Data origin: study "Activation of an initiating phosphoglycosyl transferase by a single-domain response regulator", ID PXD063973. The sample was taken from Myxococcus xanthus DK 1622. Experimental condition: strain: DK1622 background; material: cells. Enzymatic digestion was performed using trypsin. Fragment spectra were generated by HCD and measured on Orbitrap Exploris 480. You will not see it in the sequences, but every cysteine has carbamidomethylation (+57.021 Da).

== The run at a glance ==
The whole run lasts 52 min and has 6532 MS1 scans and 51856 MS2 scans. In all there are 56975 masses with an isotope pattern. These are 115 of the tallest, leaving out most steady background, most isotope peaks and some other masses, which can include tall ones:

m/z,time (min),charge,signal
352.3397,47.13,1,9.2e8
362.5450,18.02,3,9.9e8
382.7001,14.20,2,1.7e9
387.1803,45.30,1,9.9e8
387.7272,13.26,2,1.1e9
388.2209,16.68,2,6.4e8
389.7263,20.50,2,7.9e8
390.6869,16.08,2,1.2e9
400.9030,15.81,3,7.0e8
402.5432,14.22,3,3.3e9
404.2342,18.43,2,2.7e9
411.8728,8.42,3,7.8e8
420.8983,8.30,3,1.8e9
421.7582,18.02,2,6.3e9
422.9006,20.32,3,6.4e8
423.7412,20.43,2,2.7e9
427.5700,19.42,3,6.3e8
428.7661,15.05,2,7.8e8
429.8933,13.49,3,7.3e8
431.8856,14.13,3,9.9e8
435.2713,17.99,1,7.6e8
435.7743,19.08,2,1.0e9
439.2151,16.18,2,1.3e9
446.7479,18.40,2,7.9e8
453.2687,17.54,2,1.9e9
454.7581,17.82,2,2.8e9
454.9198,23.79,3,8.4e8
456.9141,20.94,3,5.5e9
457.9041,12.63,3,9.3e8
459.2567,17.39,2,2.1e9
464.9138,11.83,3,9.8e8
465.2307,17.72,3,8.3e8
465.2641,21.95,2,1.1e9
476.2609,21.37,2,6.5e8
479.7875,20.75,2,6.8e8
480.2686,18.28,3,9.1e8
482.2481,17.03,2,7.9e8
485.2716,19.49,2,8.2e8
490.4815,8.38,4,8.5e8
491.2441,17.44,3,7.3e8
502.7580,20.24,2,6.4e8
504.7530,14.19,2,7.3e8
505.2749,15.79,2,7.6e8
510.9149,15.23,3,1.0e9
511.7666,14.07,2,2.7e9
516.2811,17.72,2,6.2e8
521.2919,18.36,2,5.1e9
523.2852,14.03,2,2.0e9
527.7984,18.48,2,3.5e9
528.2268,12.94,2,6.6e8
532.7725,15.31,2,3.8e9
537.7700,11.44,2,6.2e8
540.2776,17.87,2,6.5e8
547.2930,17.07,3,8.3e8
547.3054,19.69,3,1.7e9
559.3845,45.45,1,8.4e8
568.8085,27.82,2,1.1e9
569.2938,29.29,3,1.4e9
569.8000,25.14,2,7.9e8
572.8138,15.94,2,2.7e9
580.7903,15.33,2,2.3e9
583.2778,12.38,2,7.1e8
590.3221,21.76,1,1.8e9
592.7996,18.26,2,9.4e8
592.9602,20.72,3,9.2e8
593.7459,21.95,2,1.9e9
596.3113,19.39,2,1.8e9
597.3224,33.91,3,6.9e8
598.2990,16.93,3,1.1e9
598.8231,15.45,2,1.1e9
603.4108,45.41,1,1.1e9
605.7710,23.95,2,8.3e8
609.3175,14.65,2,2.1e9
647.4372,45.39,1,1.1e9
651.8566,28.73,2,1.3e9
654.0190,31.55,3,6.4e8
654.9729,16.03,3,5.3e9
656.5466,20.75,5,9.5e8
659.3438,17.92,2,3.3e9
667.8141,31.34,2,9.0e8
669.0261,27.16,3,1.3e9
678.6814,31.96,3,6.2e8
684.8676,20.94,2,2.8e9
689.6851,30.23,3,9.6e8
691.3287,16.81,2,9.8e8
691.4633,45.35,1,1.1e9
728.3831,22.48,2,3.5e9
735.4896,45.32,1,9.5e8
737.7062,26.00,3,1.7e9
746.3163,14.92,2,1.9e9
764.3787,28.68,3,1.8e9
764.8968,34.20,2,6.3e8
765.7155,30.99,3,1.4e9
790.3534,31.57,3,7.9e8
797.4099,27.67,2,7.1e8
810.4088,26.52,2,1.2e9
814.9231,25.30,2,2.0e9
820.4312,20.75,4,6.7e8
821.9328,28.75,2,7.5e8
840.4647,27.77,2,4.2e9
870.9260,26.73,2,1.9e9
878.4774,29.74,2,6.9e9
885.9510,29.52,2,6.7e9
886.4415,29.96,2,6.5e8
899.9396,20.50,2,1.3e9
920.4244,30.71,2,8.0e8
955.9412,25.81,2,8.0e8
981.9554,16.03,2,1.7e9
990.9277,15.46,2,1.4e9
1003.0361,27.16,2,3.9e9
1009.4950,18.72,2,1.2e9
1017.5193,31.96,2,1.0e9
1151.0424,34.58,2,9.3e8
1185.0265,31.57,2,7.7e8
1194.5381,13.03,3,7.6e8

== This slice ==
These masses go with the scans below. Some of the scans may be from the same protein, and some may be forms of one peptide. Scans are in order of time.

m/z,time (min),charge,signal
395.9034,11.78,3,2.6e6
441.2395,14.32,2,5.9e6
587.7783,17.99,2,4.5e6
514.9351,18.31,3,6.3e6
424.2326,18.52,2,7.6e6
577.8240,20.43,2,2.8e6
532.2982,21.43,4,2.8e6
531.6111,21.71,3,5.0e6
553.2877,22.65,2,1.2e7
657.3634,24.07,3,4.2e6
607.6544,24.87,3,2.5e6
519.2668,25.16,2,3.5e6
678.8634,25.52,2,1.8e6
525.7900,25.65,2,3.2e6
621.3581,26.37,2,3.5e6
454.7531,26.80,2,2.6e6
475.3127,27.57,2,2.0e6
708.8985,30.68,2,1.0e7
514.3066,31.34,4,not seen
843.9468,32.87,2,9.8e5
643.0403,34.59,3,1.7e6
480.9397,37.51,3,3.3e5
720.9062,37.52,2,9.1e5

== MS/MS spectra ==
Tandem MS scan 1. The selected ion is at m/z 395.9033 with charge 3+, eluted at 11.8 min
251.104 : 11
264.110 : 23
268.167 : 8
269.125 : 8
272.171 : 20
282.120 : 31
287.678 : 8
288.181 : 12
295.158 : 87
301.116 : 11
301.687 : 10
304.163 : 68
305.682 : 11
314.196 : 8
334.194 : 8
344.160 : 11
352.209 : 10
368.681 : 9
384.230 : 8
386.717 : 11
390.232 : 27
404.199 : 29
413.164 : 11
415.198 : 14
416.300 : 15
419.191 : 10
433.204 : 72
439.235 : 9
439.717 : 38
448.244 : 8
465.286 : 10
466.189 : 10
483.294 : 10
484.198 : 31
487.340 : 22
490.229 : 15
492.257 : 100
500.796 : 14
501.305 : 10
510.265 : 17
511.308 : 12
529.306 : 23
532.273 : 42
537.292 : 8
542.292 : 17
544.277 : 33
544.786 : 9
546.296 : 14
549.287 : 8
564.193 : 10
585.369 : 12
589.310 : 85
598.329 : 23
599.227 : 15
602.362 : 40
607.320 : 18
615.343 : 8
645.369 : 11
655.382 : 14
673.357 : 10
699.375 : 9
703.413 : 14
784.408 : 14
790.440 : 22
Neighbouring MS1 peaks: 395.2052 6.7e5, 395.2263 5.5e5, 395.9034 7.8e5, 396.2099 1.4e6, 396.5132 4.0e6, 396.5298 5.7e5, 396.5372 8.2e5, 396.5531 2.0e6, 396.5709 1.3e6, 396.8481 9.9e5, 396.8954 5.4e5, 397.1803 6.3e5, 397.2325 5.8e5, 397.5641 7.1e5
Peak labels: 416.30 y3+; 487.34 y4+; 602.36 y5+; 301.69 y5++; 703.41 y6+; 352.21 y6++; 790.44 y7+; 500.80 y9++; 529.31 y10++; 483.29 b5+; 699.38 b7+; 386.72 y7-H2O++; 465.29 b5-H2O+; 390.23 precursor-NH3+++
Ranking:
#1 KGPLSTDALRK [confident]
Source protein: Winged helix DNA-binding domain-containing protein (MXAN_5528, Q1D102)

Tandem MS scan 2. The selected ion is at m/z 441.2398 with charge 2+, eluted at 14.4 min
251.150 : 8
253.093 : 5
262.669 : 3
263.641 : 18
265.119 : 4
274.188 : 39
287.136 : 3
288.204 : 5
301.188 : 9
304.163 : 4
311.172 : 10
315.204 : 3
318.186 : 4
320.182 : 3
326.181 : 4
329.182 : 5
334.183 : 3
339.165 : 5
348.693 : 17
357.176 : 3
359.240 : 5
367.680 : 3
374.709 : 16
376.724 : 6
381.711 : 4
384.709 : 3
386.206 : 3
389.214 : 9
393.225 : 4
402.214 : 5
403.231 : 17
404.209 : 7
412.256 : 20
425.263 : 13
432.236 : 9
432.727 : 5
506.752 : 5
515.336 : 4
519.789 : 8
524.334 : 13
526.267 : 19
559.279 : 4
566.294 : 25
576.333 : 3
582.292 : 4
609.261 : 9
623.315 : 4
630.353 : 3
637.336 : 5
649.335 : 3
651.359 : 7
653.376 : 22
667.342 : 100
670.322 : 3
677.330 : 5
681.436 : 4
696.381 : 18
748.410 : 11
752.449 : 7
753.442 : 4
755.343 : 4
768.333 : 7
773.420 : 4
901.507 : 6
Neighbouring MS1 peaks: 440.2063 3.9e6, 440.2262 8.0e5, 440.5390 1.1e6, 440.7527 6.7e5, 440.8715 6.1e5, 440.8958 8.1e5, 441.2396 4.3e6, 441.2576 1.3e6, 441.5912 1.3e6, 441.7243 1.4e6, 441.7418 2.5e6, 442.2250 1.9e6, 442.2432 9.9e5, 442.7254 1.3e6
Peak labels: 304.16 y2+; 403.23 y3+; 566.29 y4+; 667.34 y5+; 287.14 y2-NH3+; 386.21 y3-NH3+; 649.34 y5-H2O+; 381.71 y6-H2O++; 432.24 precursor-H2O++; 432.73 precursor-NH3++
Ranking:
#1 TLTYVER [fairly confident]
Source protein: ABC transporter, ATP-binding protein (MXAN_0554, Q1DEV0)

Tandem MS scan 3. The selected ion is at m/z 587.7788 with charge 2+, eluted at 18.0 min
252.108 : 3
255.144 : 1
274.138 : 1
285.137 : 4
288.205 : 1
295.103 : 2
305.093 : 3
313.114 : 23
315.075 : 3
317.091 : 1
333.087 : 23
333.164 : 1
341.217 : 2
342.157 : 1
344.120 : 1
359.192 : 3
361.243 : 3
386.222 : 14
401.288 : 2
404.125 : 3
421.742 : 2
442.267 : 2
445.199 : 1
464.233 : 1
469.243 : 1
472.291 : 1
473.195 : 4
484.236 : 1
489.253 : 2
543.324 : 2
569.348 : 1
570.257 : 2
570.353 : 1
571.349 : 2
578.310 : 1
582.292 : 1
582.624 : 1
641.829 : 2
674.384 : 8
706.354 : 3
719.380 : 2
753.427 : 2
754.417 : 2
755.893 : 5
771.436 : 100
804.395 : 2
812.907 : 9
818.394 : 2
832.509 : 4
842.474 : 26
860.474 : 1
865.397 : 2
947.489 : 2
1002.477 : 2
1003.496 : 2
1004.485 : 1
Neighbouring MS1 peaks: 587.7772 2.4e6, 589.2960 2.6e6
Peak labels: 288.21 y2+; 401.29 y3+; 674.38 y6+; 771.44 y7+; 386.22 y7++; 842.47 y8+; 421.74 y8++; 333.09 b3+; 404.13 b4+; 753.43 y7-H2O+; 754.42 y7-NH3+; 315.08 b3-H2O+; 305.09 a3+
Ranking:
#1 DGCAPSGELLR [confident]
Source protein: ABC transporter, ATP-binding protein (MXAN_0554, Q1DEV0)

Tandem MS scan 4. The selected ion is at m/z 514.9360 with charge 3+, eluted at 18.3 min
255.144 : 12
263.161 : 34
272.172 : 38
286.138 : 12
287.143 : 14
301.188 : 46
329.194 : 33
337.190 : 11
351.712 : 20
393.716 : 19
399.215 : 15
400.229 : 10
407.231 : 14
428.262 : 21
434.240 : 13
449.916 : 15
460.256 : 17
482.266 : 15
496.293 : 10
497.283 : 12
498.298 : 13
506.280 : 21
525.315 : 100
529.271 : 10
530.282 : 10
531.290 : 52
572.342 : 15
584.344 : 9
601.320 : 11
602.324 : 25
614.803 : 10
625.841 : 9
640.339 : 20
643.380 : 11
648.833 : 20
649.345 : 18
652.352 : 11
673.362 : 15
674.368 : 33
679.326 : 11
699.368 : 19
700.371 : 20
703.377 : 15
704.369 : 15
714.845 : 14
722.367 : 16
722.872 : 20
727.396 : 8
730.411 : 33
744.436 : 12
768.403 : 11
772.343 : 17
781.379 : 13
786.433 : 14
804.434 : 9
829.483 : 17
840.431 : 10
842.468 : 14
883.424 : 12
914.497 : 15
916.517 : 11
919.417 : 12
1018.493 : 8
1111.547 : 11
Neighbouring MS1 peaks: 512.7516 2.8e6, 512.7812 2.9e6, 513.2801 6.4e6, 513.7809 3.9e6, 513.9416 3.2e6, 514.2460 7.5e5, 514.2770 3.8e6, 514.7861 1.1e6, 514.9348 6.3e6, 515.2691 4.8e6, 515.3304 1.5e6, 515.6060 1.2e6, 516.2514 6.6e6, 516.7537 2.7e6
Peak labels: 272.17 y2+; 329.19 y3+; 428.26 y4+; 525.32 y5+; 263.16 y5++; 640.34 y6+; 768.40 y7+; 883.42 y8+; 1111.55 y10+; 648.83 y12++; 722.37 y13++; 1018.49 b9+; 255.14 y2-NH3+; 722.87 y13++ 13C
Ranking:
#1 VFGKDLDQDPVGPR [confident]
Source protein: ABC transporter, ATP-binding protein (MXAN_0554, Q1DEV0)

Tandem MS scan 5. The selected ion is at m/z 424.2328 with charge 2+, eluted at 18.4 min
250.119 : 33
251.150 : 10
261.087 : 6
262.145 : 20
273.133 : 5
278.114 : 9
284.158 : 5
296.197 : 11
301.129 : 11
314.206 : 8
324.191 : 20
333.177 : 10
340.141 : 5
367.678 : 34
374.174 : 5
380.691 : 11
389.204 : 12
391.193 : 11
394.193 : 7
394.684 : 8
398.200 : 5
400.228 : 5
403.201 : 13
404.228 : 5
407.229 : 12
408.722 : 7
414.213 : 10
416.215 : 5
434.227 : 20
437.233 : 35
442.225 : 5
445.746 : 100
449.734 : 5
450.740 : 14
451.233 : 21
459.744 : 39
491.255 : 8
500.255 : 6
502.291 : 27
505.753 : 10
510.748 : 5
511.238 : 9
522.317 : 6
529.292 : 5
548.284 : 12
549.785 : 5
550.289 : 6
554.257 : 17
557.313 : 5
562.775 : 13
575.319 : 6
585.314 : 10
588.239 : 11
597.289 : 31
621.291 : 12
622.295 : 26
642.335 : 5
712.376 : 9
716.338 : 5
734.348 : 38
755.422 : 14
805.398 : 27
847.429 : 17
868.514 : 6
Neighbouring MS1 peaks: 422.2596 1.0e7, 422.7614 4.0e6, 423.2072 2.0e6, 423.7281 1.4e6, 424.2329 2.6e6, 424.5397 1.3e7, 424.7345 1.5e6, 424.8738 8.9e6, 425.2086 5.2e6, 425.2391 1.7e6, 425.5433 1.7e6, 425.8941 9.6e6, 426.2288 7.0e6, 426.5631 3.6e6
Peak labels: no assignments
Ranking: no confident match
Seems to contain ions of: FNYLHYTADK, 3+, precursor 424.54. Ions: 333.18 y3+; 434.23 y4+; 597.29 y5+; 734.35 y6+; 847.43 y7+

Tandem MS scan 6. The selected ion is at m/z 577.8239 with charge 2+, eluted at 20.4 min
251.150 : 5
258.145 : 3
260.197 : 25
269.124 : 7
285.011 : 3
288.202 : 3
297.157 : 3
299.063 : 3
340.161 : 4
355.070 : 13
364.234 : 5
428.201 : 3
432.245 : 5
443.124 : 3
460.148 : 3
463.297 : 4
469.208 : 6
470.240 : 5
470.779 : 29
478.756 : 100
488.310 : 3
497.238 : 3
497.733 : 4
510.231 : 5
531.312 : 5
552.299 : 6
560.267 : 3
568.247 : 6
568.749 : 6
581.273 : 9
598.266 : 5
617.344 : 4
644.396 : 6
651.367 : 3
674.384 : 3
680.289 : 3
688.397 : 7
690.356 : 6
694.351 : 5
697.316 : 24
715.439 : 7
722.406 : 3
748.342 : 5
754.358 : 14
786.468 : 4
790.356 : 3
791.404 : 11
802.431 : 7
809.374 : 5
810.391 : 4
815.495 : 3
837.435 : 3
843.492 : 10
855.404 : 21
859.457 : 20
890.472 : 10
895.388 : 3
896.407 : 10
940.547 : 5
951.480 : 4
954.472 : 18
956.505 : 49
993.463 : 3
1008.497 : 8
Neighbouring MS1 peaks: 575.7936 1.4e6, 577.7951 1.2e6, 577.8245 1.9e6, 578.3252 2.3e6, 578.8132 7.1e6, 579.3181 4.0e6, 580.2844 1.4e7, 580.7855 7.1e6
Peak labels: 260.20 y2+; 488.31 y4+; 617.34 y5+; 688.40 y6+; 802.43 y7+; 859.46 y8+; 956.51 y9+; 478.76 y9++; 470.24 y9-NH3++; 269.12 internal PGN; 340.16 internal PGNA; 469.21 internal PGNAE
Ranking:
#1 VVPGNAELDLK [confident]
Source protein: Cys-tRNA(Pro)/Cys-tRNA(Cys) deacylase (MXAN_2533, Q1D9C1)

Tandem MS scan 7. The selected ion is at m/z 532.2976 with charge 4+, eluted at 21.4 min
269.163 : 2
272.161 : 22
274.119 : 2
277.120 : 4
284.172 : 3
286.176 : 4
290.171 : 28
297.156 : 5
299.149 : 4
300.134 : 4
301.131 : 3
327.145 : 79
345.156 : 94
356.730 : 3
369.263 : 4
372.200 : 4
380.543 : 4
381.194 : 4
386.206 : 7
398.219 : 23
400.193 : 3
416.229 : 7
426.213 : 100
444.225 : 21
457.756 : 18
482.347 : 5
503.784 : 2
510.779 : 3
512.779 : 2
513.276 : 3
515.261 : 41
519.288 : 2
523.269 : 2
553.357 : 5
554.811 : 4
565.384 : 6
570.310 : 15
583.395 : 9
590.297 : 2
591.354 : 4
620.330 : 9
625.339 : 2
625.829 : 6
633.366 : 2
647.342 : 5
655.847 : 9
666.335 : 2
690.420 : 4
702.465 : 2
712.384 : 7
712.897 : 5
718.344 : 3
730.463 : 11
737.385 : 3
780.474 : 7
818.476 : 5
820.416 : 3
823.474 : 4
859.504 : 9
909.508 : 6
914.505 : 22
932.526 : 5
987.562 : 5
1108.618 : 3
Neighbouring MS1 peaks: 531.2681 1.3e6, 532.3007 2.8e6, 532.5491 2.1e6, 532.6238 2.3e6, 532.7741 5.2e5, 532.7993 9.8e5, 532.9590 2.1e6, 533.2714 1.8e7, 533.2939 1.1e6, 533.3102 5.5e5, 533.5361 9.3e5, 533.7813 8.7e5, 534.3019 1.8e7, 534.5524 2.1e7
Peak labels: 647.34 y6+; 914.51 y9+; 457.76 y9++; 570.31 y11++; 380.54 y11+++; 515.26 y14+++; 369.26 b3+; 482.35 b4+; 583.40 b5+; 730.46 b6+; 859.50 b7+; 987.56 b8+; 372.20 y7-NH3++; 512.78 y10-H2O++; 513.28 y10-NH3++; 625.34 y12-H2O++; 625.83 y12-NH3++; 565.38 b5-H2O+; 356.73 b6-H2O++; 702.47 a6+; 386.21 internal EAGK
Ranking:
#1 RVIITFEQPQPGLSEAGKR [fairly confident]
Source protein: ABC transporter, ATP-binding protein (MXAN_0554, Q1DEV0)

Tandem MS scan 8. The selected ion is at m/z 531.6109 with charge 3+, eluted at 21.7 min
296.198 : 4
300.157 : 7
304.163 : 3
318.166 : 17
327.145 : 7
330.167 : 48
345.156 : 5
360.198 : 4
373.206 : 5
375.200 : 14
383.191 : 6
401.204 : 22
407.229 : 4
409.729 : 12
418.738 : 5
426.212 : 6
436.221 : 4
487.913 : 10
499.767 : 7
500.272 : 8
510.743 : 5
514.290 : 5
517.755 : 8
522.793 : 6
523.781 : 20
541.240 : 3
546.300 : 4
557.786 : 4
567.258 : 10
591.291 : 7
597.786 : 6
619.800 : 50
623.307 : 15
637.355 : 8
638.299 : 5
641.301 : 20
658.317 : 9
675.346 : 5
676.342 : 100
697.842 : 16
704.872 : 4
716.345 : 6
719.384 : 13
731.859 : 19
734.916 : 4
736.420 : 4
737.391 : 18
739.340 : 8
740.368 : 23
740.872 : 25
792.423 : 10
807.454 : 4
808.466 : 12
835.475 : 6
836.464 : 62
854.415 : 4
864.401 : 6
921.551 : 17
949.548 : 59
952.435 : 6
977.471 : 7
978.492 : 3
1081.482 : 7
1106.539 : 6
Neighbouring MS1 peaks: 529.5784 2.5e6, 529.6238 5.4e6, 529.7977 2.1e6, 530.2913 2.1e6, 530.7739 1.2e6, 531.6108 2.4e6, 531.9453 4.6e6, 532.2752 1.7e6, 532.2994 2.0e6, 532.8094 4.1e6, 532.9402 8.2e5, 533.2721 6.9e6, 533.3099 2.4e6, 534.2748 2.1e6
Peak labels: 375.20 y3+; 658.32 y6+; 436.22 y8++; 517.76 y9++; 591.29 y10++; 619.80 y11++; 676.34 y12++; 740.37 y13++; 854.42 y8-NH3+; 731.86 y13-NH3++; 740.87 y13++ 13C
Ranking:
#1 IQLGFYGRPADEAR [confident]
Source protein: ABC transporter, ATP-binding protein (MXAN_0554, Q1DEV0)

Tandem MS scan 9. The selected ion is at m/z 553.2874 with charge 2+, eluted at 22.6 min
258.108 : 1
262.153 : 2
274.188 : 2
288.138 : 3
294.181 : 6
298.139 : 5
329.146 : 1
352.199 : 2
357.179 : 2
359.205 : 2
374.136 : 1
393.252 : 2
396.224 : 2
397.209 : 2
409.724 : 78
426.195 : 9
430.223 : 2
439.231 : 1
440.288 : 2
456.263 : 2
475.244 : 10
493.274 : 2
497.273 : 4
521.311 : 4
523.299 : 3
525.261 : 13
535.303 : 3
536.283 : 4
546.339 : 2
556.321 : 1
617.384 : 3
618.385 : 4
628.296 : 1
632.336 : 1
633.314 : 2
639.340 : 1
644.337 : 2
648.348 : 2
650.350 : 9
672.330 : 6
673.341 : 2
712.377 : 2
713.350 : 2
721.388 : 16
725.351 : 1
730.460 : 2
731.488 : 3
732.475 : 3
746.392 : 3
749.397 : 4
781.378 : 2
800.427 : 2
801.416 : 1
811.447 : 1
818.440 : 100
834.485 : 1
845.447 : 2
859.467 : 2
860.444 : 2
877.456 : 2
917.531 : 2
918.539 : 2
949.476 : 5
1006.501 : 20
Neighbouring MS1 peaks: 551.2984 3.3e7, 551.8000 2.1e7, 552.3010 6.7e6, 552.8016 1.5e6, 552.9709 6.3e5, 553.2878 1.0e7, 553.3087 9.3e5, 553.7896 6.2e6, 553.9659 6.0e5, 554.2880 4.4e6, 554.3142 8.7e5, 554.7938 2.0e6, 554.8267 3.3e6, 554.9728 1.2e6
Peak labels: 294.18 y2+; 393.25 y3+; 521.31 y4+; 650.35 y5+; 721.39 y6+; 818.44 y7+; 409.72 y7++; 949.48 y8+; 475.24 y8++; 1006.50 y9+; 288.14 b3+; 632.34 y5-H2O+; 800.43 y7-H2O+; 801.42 y7-NH3+; 258.11 internal EQ; 298.14 internal PAE; 329.15 internal AEQ; 357.18 internal EQV; 426.20 internal PAEQ
Ranking:
#1 VGMPAEQVFK [confident]
Source protein: Cys-tRNA(Pro)/Cys-tRNA(Cys) deacylase (MXAN_2533, Q1D9C1)

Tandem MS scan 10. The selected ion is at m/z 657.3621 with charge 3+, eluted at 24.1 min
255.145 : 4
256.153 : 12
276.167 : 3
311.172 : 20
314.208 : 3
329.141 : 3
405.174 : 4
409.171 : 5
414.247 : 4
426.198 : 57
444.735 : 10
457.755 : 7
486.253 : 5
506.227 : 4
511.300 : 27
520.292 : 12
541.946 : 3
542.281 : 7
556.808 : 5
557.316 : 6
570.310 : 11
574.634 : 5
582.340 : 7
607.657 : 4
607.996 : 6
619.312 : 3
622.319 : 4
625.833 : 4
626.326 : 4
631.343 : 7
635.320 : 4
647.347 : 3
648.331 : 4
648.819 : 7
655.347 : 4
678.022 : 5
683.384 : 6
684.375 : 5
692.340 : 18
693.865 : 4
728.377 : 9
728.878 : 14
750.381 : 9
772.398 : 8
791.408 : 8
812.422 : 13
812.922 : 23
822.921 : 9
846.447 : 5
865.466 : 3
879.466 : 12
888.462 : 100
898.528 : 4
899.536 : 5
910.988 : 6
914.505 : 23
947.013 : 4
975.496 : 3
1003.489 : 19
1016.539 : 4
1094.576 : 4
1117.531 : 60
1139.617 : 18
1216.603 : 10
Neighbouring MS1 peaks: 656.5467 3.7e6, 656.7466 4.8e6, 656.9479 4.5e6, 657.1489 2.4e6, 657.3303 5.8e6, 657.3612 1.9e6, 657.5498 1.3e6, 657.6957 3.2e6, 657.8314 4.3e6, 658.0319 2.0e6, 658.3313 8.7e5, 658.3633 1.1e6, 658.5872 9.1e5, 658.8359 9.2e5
Relative to scan 7, this peptide measures about 156.10 Da lighter. The peaks in common include scan 7's y6+, y9+, y9++ and y11++.
Peak labels: 647.35 y6+; 914.51 y9+; 457.76 y9++; 1139.62 y11+; 570.31 y11++; 772.40 y14++; 822.92 y15++; 879.47 y16++; 414.25 y4-NH3+; 625.83 y12-NH3++
Ranking:
#1 VIITFEQPQPGLSEAGKR [fairly confident]
Source protein: ABC transporter, ATP-binding protein (MXAN_0554, Q1DEV0)
Apparently also in the isolation window: PVNDPVGDMLTR, 2+, precursor 657.33. Ions: 276.17 y2+; 311.17 b3+; 426.20 b4+; 520.29 y4+; 622.32 b6+; 635.32 y5+; 692.34 y6+; 791.41 y7+; 888.46 y8+; 1003.49 y9+; 1117.53 y10+; 1216.60 y11+

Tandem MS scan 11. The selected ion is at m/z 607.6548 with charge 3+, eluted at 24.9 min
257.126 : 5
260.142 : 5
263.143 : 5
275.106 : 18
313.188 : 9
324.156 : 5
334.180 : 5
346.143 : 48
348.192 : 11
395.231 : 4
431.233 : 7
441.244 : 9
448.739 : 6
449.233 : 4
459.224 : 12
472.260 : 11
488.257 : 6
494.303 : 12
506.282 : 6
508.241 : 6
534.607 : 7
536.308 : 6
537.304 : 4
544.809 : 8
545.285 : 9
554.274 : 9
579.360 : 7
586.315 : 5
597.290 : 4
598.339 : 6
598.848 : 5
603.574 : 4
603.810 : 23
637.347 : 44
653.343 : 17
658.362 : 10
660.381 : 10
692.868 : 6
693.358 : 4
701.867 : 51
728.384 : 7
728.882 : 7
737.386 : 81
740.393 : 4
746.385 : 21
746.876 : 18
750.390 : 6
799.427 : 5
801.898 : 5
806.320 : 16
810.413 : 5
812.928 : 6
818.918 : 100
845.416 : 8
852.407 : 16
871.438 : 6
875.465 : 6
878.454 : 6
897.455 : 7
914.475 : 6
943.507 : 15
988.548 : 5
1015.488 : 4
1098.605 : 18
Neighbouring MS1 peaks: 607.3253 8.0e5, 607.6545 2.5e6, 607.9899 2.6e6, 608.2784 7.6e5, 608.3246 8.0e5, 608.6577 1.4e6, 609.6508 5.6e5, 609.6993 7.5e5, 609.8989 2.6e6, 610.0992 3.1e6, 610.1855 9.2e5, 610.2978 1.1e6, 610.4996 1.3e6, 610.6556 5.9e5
Peak labels: 660.38 y5+; 488.26 y8++; 544.81 y9++; 637.35 y11++; 701.87 y12++; 737.39 y13++; 818.92 y14++; 875.47 y15++; 348.19 b3+; 845.42 y7-NH3+; 692.87 y12-H2O++; 693.36 y12-NH3++; 728.38 y13-H2O++; 728.88 y13-NH3++; 810.41 y14-NH3++
Ranking:
#1 ALYAEGQLISDVETRR [confident]
Source protein: ABC transporter, ATP-binding protein (MXAN_0554, Q1DEV0)

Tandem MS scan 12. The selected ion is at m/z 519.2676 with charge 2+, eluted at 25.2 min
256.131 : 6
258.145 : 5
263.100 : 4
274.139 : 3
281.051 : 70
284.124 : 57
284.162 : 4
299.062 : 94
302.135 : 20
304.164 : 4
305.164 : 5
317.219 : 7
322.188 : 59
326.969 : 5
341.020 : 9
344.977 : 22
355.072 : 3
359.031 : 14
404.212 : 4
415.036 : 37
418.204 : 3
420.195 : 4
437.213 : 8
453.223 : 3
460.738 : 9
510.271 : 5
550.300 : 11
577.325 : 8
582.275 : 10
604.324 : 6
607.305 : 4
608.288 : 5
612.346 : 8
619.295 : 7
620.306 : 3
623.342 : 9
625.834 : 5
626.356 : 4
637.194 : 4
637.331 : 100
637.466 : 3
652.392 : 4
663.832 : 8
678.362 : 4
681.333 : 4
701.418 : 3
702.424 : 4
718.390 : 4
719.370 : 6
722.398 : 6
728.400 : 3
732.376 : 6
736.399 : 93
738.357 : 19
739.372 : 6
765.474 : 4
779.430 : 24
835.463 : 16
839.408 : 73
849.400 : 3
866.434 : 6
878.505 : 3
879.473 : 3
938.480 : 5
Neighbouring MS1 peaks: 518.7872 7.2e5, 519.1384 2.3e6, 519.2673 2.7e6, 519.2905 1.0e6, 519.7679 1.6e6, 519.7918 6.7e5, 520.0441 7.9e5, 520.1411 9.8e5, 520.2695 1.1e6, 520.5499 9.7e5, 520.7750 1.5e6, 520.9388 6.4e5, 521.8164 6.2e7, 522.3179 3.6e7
Peak labels: 322.19 y2+; 437.21 y3+; 550.30 y4+; 637.33 y5+; 736.40 y6+; 835.46 y7+; 302.14 b3+; 305.16 y2-NH3+; 620.31 y5-NH3+; 718.39 y6-H2O+; 719.37 y6-NH3+; 284.12 b3-H2O+; 274.14 a3+; 263.10 internal DF
Ranking:
#1 DSVVSIDFR [confident]
Source protein: Peptidyl-prolyl cis-trans isomerase (BHS09_18915, A0AAE6KWD1)

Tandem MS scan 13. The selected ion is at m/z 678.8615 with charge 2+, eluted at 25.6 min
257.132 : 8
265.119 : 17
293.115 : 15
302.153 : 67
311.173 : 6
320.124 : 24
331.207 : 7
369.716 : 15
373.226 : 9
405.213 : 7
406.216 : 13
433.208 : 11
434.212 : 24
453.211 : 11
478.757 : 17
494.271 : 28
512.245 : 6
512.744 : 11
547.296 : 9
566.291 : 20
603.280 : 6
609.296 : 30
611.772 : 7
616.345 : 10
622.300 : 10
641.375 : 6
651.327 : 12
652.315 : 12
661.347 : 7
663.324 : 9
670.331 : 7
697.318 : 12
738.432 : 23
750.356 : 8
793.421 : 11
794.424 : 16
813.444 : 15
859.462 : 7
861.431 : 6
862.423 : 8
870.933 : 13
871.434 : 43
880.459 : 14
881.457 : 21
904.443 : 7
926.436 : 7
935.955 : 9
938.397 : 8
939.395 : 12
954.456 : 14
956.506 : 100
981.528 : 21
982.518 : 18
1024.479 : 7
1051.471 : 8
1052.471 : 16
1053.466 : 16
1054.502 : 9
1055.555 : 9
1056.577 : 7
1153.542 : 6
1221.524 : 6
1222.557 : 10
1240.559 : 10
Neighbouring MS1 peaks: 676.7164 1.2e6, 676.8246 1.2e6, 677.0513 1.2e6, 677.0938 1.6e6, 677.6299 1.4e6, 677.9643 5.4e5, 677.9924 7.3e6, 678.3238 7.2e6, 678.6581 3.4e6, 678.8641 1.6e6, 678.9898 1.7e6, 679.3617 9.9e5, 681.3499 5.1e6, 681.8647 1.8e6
Relative to scan 6, this peptide measures about 202.08 Da heavier. The peaks in common include scan 6's y8+, y9+ and y9++.
Peak labels: 859.46 y8+; 956.51 y9+; 478.76 y9++; 1055.56 y10+; 302.15 b3+; 982.52 b10+; 651.33 b7-H2O+; 652.32 b7-NH3+
Ranking:
#1 MAVVPGNAELDLK [tentative]
Source protein: Cys-tRNA(Pro)/Cys-tRNA(Cys) deacylase (MXAN_2533, Q1D9C1), if the peptide is right

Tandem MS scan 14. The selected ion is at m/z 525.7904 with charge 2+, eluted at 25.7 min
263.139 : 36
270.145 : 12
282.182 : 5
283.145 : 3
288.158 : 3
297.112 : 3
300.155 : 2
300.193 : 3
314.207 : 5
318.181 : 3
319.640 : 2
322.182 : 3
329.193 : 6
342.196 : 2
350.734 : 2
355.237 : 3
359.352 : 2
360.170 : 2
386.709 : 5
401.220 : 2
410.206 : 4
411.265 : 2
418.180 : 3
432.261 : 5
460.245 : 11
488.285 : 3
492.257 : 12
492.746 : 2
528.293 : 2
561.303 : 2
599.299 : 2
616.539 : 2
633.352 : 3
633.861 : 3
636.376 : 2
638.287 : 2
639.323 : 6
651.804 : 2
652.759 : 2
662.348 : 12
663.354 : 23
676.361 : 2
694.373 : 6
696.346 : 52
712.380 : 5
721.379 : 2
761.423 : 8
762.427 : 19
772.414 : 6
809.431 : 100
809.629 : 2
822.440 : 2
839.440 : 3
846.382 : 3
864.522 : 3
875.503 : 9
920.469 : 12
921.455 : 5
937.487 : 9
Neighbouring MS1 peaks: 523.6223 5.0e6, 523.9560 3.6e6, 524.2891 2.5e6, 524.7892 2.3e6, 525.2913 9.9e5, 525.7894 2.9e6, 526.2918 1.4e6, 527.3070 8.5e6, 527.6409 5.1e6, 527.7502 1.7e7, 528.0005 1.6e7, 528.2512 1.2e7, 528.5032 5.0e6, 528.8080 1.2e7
Peak labels: 329.19 y3+; 492.26 y4+; 639.32 y5+; 696.35 y6+; 809.43 y7+; 937.49 y8+; 355.24 b3+; 920.47 y8-NH3+; 318.18 internal LGF
Ranking:
#1 IQLGFYGRP [confident]
Source protein: ABC transporter, ATP-binding protein (MXAN_0554, Q1DEV0)

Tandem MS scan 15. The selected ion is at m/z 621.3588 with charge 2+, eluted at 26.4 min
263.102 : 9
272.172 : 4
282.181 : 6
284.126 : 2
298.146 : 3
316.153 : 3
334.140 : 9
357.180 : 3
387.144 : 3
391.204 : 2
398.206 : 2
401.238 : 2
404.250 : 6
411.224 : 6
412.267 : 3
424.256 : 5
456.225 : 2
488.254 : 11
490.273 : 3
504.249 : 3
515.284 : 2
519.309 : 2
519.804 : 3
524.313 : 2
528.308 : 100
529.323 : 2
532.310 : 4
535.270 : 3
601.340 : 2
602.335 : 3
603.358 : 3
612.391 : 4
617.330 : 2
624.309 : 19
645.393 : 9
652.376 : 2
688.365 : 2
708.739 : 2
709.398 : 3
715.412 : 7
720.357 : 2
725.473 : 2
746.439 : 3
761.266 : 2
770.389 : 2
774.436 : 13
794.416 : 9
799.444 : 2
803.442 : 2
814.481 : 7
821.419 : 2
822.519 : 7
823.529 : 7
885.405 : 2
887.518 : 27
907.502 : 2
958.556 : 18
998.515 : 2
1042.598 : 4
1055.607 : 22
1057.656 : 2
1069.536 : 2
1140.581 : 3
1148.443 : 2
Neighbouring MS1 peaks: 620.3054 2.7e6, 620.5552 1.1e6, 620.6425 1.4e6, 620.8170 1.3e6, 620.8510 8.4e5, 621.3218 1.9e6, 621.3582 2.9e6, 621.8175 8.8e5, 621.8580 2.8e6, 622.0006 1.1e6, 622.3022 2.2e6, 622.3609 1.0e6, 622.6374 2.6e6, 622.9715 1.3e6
Peak labels: 404.25 y4+; 532.31 y5+; 645.39 y6+; 774.44 y7+; 887.52 y8+; 958.56 y9+; 1055.61 y10+; 528.31 y10++; 515.28 y5-NH3+; 282.18 internal PAL; 411.22 internal PALE
Ranking:
#1 SVPALELQGLSK [confident]
Source protein: ABC transporter, ATP-binding protein (MXAN_0554, Q1DEV0)

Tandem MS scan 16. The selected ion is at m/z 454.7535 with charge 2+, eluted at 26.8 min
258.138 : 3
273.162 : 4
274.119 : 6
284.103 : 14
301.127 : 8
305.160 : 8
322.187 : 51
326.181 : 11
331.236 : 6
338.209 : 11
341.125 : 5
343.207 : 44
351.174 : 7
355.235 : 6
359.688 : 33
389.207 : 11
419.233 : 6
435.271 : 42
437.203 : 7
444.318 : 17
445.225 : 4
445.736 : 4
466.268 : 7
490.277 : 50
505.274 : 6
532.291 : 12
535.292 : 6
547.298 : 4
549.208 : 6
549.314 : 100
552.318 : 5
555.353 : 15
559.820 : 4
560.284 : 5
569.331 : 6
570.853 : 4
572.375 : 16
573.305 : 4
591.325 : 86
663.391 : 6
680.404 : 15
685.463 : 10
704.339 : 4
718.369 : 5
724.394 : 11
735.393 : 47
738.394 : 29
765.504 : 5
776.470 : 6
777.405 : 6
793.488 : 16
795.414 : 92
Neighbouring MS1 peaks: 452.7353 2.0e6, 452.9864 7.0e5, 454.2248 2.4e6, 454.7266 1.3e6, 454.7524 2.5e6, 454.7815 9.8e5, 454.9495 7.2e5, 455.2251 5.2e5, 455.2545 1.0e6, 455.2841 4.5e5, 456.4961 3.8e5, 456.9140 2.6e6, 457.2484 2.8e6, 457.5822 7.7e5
Peak labels: 343.21 y3+; 490.28 y4+; 591.33 y5+; 738.39 y6+; 795.41 y7+; 419.23 b4+; 326.18 y3-NH3+; 777.41 y7-H2O+; 389.21 y7-H2O++
Ranking:
#1 LGFTFPAR [confident]
Source protein: Methyltransferase domain-containing protein (MXAN_3190, Q1D7I2)

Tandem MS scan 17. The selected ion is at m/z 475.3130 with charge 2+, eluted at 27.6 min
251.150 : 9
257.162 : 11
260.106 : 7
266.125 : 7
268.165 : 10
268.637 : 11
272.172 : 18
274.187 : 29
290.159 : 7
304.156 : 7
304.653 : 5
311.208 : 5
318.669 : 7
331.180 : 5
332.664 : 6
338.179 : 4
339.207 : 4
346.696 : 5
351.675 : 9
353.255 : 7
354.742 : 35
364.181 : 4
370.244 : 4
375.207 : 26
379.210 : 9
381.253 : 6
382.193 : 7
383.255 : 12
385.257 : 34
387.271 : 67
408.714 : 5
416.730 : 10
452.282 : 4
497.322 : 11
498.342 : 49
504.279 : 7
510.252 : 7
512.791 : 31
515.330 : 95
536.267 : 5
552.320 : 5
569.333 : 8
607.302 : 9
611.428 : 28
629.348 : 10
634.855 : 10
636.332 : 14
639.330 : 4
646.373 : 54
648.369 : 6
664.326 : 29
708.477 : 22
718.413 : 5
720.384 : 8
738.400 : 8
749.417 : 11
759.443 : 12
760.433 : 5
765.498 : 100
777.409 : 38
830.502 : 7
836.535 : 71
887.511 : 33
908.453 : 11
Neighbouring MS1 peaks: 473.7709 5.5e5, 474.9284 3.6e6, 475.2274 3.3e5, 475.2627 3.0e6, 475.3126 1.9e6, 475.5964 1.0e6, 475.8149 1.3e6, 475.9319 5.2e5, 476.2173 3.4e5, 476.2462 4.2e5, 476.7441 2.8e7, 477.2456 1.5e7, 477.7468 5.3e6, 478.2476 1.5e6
Peak labels: 272.17 y2+; 385.26 y3+; 498.34 y4+; 611.43 y5+; 708.48 y6+; 354.74 y6++; 765.50 y7+; 383.26 y7++; 836.54 y8+; 339.21 b4+; 452.28 b5+; 311.21 a4+; 268.17 internal GPL; 381.25 internal GPLL
Ranking:
#1 IAGPLLLPR [confident]
Source protein: Methyltransferase domain-containing protein (MXAN_3190, Q1D7I2)
Apparently also in the isolation window: GPMLHGALMQLVR, 3+, precursor 474.93. Ions: 274.19 y2+; 387.27 y3+; 515.33 y4+; 536.27 b5+; 646.37 y5+; 664.33 b7+; 777.41 b8+; 887.51 y8+; 908.45 b9+

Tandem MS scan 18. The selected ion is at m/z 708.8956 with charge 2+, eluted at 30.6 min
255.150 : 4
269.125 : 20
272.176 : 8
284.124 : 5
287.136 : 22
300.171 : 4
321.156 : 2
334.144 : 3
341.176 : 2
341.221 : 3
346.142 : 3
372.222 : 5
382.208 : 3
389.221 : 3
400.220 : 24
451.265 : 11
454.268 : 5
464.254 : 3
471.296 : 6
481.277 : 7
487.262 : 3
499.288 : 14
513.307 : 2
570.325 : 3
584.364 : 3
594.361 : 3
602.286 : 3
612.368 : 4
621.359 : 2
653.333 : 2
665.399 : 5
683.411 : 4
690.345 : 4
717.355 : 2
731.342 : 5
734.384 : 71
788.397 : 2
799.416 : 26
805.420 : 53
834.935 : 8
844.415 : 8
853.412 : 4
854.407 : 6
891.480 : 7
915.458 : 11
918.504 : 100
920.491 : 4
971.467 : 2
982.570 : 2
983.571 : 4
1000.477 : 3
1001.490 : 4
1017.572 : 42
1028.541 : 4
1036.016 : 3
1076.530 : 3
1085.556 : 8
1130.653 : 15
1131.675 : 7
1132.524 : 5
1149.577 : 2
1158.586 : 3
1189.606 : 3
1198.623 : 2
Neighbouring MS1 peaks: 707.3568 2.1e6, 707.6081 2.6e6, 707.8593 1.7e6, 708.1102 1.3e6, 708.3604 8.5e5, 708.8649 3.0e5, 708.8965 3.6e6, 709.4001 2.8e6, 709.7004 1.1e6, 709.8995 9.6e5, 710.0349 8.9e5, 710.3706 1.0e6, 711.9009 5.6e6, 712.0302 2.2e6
Peak labels: 451.27 y3+; 734.38 y6+; 805.42 y7+; 918.50 y8+; 1017.57 y9+; 1130.65 y10+; 287.14 b3+; 400.22 b4+; 499.29 b5+; 612.37 b6+; 683.41 b7+; 717.36 y6-NH3+; 788.40 y7-NH3+; 269.13 b3-H2O+; 382.21 b4-H2O+; 481.28 b5-H2O+; 594.36 b6-H2O+; 665.40 b7-H2O+; 372.22 a4+; 471.30 a5+; 284.12 internal PAD; 341.22 internal QLV
Ranking:
#1 GTQLVLAPADYLR [confident]
Source protein: Cys-tRNA(Pro)/Cys-tRNA(Cys) deacylase (MXAN_2533, Q1D9C1)

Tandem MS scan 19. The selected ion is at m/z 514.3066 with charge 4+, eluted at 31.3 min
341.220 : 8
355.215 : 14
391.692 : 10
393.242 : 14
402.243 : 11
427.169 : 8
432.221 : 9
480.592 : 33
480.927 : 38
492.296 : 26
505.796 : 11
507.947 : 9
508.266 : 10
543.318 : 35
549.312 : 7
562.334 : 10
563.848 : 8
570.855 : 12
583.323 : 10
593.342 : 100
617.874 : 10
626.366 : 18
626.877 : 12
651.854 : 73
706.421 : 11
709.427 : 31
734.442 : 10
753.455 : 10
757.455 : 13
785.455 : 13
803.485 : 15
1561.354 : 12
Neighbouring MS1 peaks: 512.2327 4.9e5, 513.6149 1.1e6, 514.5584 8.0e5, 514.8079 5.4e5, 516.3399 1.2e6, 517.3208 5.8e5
Peak labels: 492.30 y4+; 593.34 y5+; 706.42 y6+; 803.49 y7+; 402.24 y7++; 543.32 b5+; 753.46 b7+; 505.80 b9++; 562.33 b10++; 626.37 b11++; 785.46 y7-H2O+; 393.24 y7-H2O++; 709.43 internal PLKELQ
Ranking:
#1 KVDTVPLKELQPLTGFIR [fairly confident]
Source protein: Cys-tRNA(Pro)/Cys-tRNA(Cys) deacylase (MXAN_2533, Q1D9C1)

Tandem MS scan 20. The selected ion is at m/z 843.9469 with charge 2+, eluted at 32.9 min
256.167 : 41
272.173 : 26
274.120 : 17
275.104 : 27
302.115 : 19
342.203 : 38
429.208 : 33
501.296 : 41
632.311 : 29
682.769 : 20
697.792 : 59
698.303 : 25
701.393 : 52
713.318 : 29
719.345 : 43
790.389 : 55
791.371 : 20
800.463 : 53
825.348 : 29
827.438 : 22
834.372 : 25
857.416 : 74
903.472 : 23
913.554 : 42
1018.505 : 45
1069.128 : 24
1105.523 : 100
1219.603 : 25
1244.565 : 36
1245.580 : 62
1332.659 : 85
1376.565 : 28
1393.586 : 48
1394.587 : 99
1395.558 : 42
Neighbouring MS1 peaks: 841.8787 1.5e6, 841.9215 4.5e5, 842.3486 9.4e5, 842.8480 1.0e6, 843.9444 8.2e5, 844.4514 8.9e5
Peak labels: 272.17 y2+; 632.31 y6+; 719.35 y7+; 790.39 y8+; 903.47 y9+; 1018.51 y10+; 1105.52 y11+; 1332.66 y13+; 256.17 b3+
Ranking:
#1 ALAVNLSDLASMGATPR [confident]
Source protein: Thiamine-monophosphate kinase (thiL, Q1CXQ9)

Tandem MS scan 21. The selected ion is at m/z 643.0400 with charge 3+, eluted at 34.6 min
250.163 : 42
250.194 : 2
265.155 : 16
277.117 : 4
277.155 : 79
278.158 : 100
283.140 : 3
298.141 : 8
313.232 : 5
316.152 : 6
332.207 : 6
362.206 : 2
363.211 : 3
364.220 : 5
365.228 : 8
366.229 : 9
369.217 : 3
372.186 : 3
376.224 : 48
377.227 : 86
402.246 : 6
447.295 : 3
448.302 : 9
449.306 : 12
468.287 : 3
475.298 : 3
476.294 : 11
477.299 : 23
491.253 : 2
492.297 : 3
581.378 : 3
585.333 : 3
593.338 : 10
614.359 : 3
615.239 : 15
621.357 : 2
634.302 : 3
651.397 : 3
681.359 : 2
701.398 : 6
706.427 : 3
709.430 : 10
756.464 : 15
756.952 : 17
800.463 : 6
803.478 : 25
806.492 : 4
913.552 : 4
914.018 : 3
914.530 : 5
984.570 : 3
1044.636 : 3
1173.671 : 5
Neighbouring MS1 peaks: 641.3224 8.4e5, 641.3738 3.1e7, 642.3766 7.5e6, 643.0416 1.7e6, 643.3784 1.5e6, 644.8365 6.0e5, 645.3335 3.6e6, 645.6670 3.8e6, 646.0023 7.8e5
Peak labels: 492.30 y4+; 593.34 y5+; 706.43 y6+; 803.48 y7+; 402.25 y7++; 1044.64 y9+; 1173.67 y10+; 756.46 y13++; 914.02 y16++; 316.15 b3+; 377.23 b7++; 298.14 b3-H2O+; 369.22 internal PLTG; 468.29 internal PLKE; 709.43 internal PLKELQ
Ranking:
#1 VDTVPLKELQPLTGFIR picked at isotope +1 [confident]
Source protein: Cys-tRNA(Pro)/Cys-tRNA(Cys) deacylase (MXAN_2533, Q1D9C1)

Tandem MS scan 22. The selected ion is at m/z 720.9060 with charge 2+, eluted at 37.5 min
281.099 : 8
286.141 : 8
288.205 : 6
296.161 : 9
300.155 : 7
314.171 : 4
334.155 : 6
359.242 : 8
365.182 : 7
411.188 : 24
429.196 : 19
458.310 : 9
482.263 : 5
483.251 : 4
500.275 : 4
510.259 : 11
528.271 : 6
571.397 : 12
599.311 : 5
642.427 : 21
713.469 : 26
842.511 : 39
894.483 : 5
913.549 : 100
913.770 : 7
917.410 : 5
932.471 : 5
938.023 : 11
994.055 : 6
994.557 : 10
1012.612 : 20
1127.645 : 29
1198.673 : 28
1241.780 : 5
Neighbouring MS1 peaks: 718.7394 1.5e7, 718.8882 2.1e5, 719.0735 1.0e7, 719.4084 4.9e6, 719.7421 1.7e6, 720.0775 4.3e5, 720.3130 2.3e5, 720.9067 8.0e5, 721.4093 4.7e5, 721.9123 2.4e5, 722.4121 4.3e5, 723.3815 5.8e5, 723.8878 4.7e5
Peak labels: 288.21 y2+; 359.24 y3+; 458.31 y4+; 571.40 y5+; 642.43 y6+; 713.47 y7+; 842.51 y8+; 913.55 y9+; 1012.61 y10+; 1127.65 y11+; 1198.67 y12+; 314.17 b3+; 429.20 b4+; 528.27 b5+; 599.31 b6+; 296.16 b3-H2O+; 411.19 b4-H2O+; 510.26 b5-H2O+; 500.28 a5+; 286.14 internal ADV; 300.16 internal LAD
Ranking:
#1 ELADVAEAALVALR [confident]
Source protein: Winged helix DNA-binding domain-containing protein (MXAN_5528, Q1D102)

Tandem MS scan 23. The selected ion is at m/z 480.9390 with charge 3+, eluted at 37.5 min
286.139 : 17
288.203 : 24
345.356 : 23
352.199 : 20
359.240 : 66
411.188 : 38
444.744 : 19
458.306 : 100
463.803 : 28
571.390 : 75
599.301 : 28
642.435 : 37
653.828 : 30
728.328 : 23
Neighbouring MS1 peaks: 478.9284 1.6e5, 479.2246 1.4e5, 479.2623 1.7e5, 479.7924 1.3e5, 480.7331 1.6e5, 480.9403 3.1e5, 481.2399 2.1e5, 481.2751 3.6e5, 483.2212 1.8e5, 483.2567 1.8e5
Same neutral mass as scan 22, in a different charge state and at about the same time. Shared peaks include that scan's b6+, y2+, y3+, y4+, y5+ and y6+.
Peak labels: 288.20 y2+; 359.24 y3+; 458.31 y4+; 571.39 y5+; 642.44 y6+; 599.30 b6+; 411.19 b4-H2O+; 286.14 internal ADV
Ranking:
#1 ELADVAEAALVALR [fairly confident]
Source protein: Winged helix DNA-binding domain-containing protein (MXAN_5528, Q1D102)

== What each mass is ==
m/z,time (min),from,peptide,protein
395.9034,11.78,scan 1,KGPLSTDALRK,Winged helix DNA-binding domain-containing protein (Q1D102)
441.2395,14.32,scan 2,TLTYVER,"ABC transporter, ATP-binding protein (Q1DEV0)"
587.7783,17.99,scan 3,DGCAPSGELLR,"ABC transporter, ATP-binding protein (Q1DEV0)"
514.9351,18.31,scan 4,VFGKDLDQDPVGPR,"ABC transporter, ATP-binding protein (Q1DEV0)"
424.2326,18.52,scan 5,unknown,-
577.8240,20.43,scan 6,VVPGNAELDLK,Cys-tRNA(Pro)/Cys-tRNA(Cys) deacylase (Q1D9C1)
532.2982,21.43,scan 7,RVIITFEQPQPGLSEAGKR,"ABC transporter, ATP-binding protein (Q1DEV0)"
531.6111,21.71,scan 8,IQLGFYGRPADEAR,"ABC transporter, ATP-binding protein (Q1DEV0)"
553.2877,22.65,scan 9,VGMPAEQVFK,Cys-tRNA(Pro)/Cys-tRNA(Cys) deacylase (Q1D9C1)
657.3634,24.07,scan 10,VIITFEQPQPGLSEAGKR,"ABC transporter, ATP-binding protein (Q1DEV0)"
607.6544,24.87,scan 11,ALYAEGQLISDVETRR,"ABC transporter, ATP-binding protein (Q1DEV0)"
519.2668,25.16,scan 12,DSVVSIDFR,Peptidyl-prolyl cis-trans isomerase (A0AAE6KWD1)
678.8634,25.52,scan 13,MAVVPGNAELDLK (uncertain),"Cys-tRNA(Pro)/Cys-tRNA(Cys) deacylase (Q1D9C1), if the peptide is right"
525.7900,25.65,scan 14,IQLGFYGRP,"ABC transporter, ATP-binding protein (Q1DEV0)"
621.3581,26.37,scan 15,SVPALELQGLSK,"ABC transporter, ATP-binding protein (Q1DEV0)"
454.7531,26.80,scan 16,LGFTFPAR,Methyltransferase domain-containing protein (Q1D7I2)
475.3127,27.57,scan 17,IAGPLLLPR,Methyltransferase domain-containing protein (Q1D7I2)
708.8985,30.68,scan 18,GTQLVLAPADYLR,Cys-tRNA(Pro)/Cys-tRNA(Cys) deacylase (Q1D9C1)
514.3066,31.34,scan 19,KVDTVPLKELQPLTGFIR,Cys-tRNA(Pro)/Cys-tRNA(Cys) deacylase (Q1D9C1)
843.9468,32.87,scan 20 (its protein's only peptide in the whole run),ALAVNLSDLASMGATPR,thiL (rests on one peptide)
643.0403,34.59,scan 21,VDTVPLKELQPLTGFIR picked at isotope +1,Cys-tRNA(Pro)/Cys-tRNA(Cys) deacylase (Q1D9C1)
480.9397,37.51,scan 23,ELADVAEAALVALR,Winged helix DNA-binding domain-containing protein (Q1D102)
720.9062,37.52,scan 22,ELADVAEAALVALR,Winged helix DNA-binding domain-containing protein (Q1D102)

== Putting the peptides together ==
- Scans 1, 22 and 23: 2 peptides of Winged helix DNA-binding domain-containing protein (MXAN_5528, Q1D102). These scans cover residues 127-151 of its 422 residues.
- Scans 2, 3, 4, 7, 8, 10, 11, 14 and 15: 9 peptides of ABC transporter, ATP-binding protein (MXAN_0554, Q1DEV0). These scans cover residues 2-13, 64-77, 101-114, 229-247 and 258-291 of its 310 residues.
- Scans 6, 9, 18, 19 and 21: 5 peptides of Cys-tRNA(Pro)/Cys-tRNA(Cys) deacylase (MXAN_2533, Q1D9C1). These scans cover residues 37-46, 61-71, 81-98 and 132-144 of its 158 residues. Scan 13 may belong here too.
- Scans 16 and 17: 2 peptides of Methyltransferase domain-containing protein (MXAN_3190, Q1D7I2). These scans cover residues 139-146 and 163-171 of its 256 residues.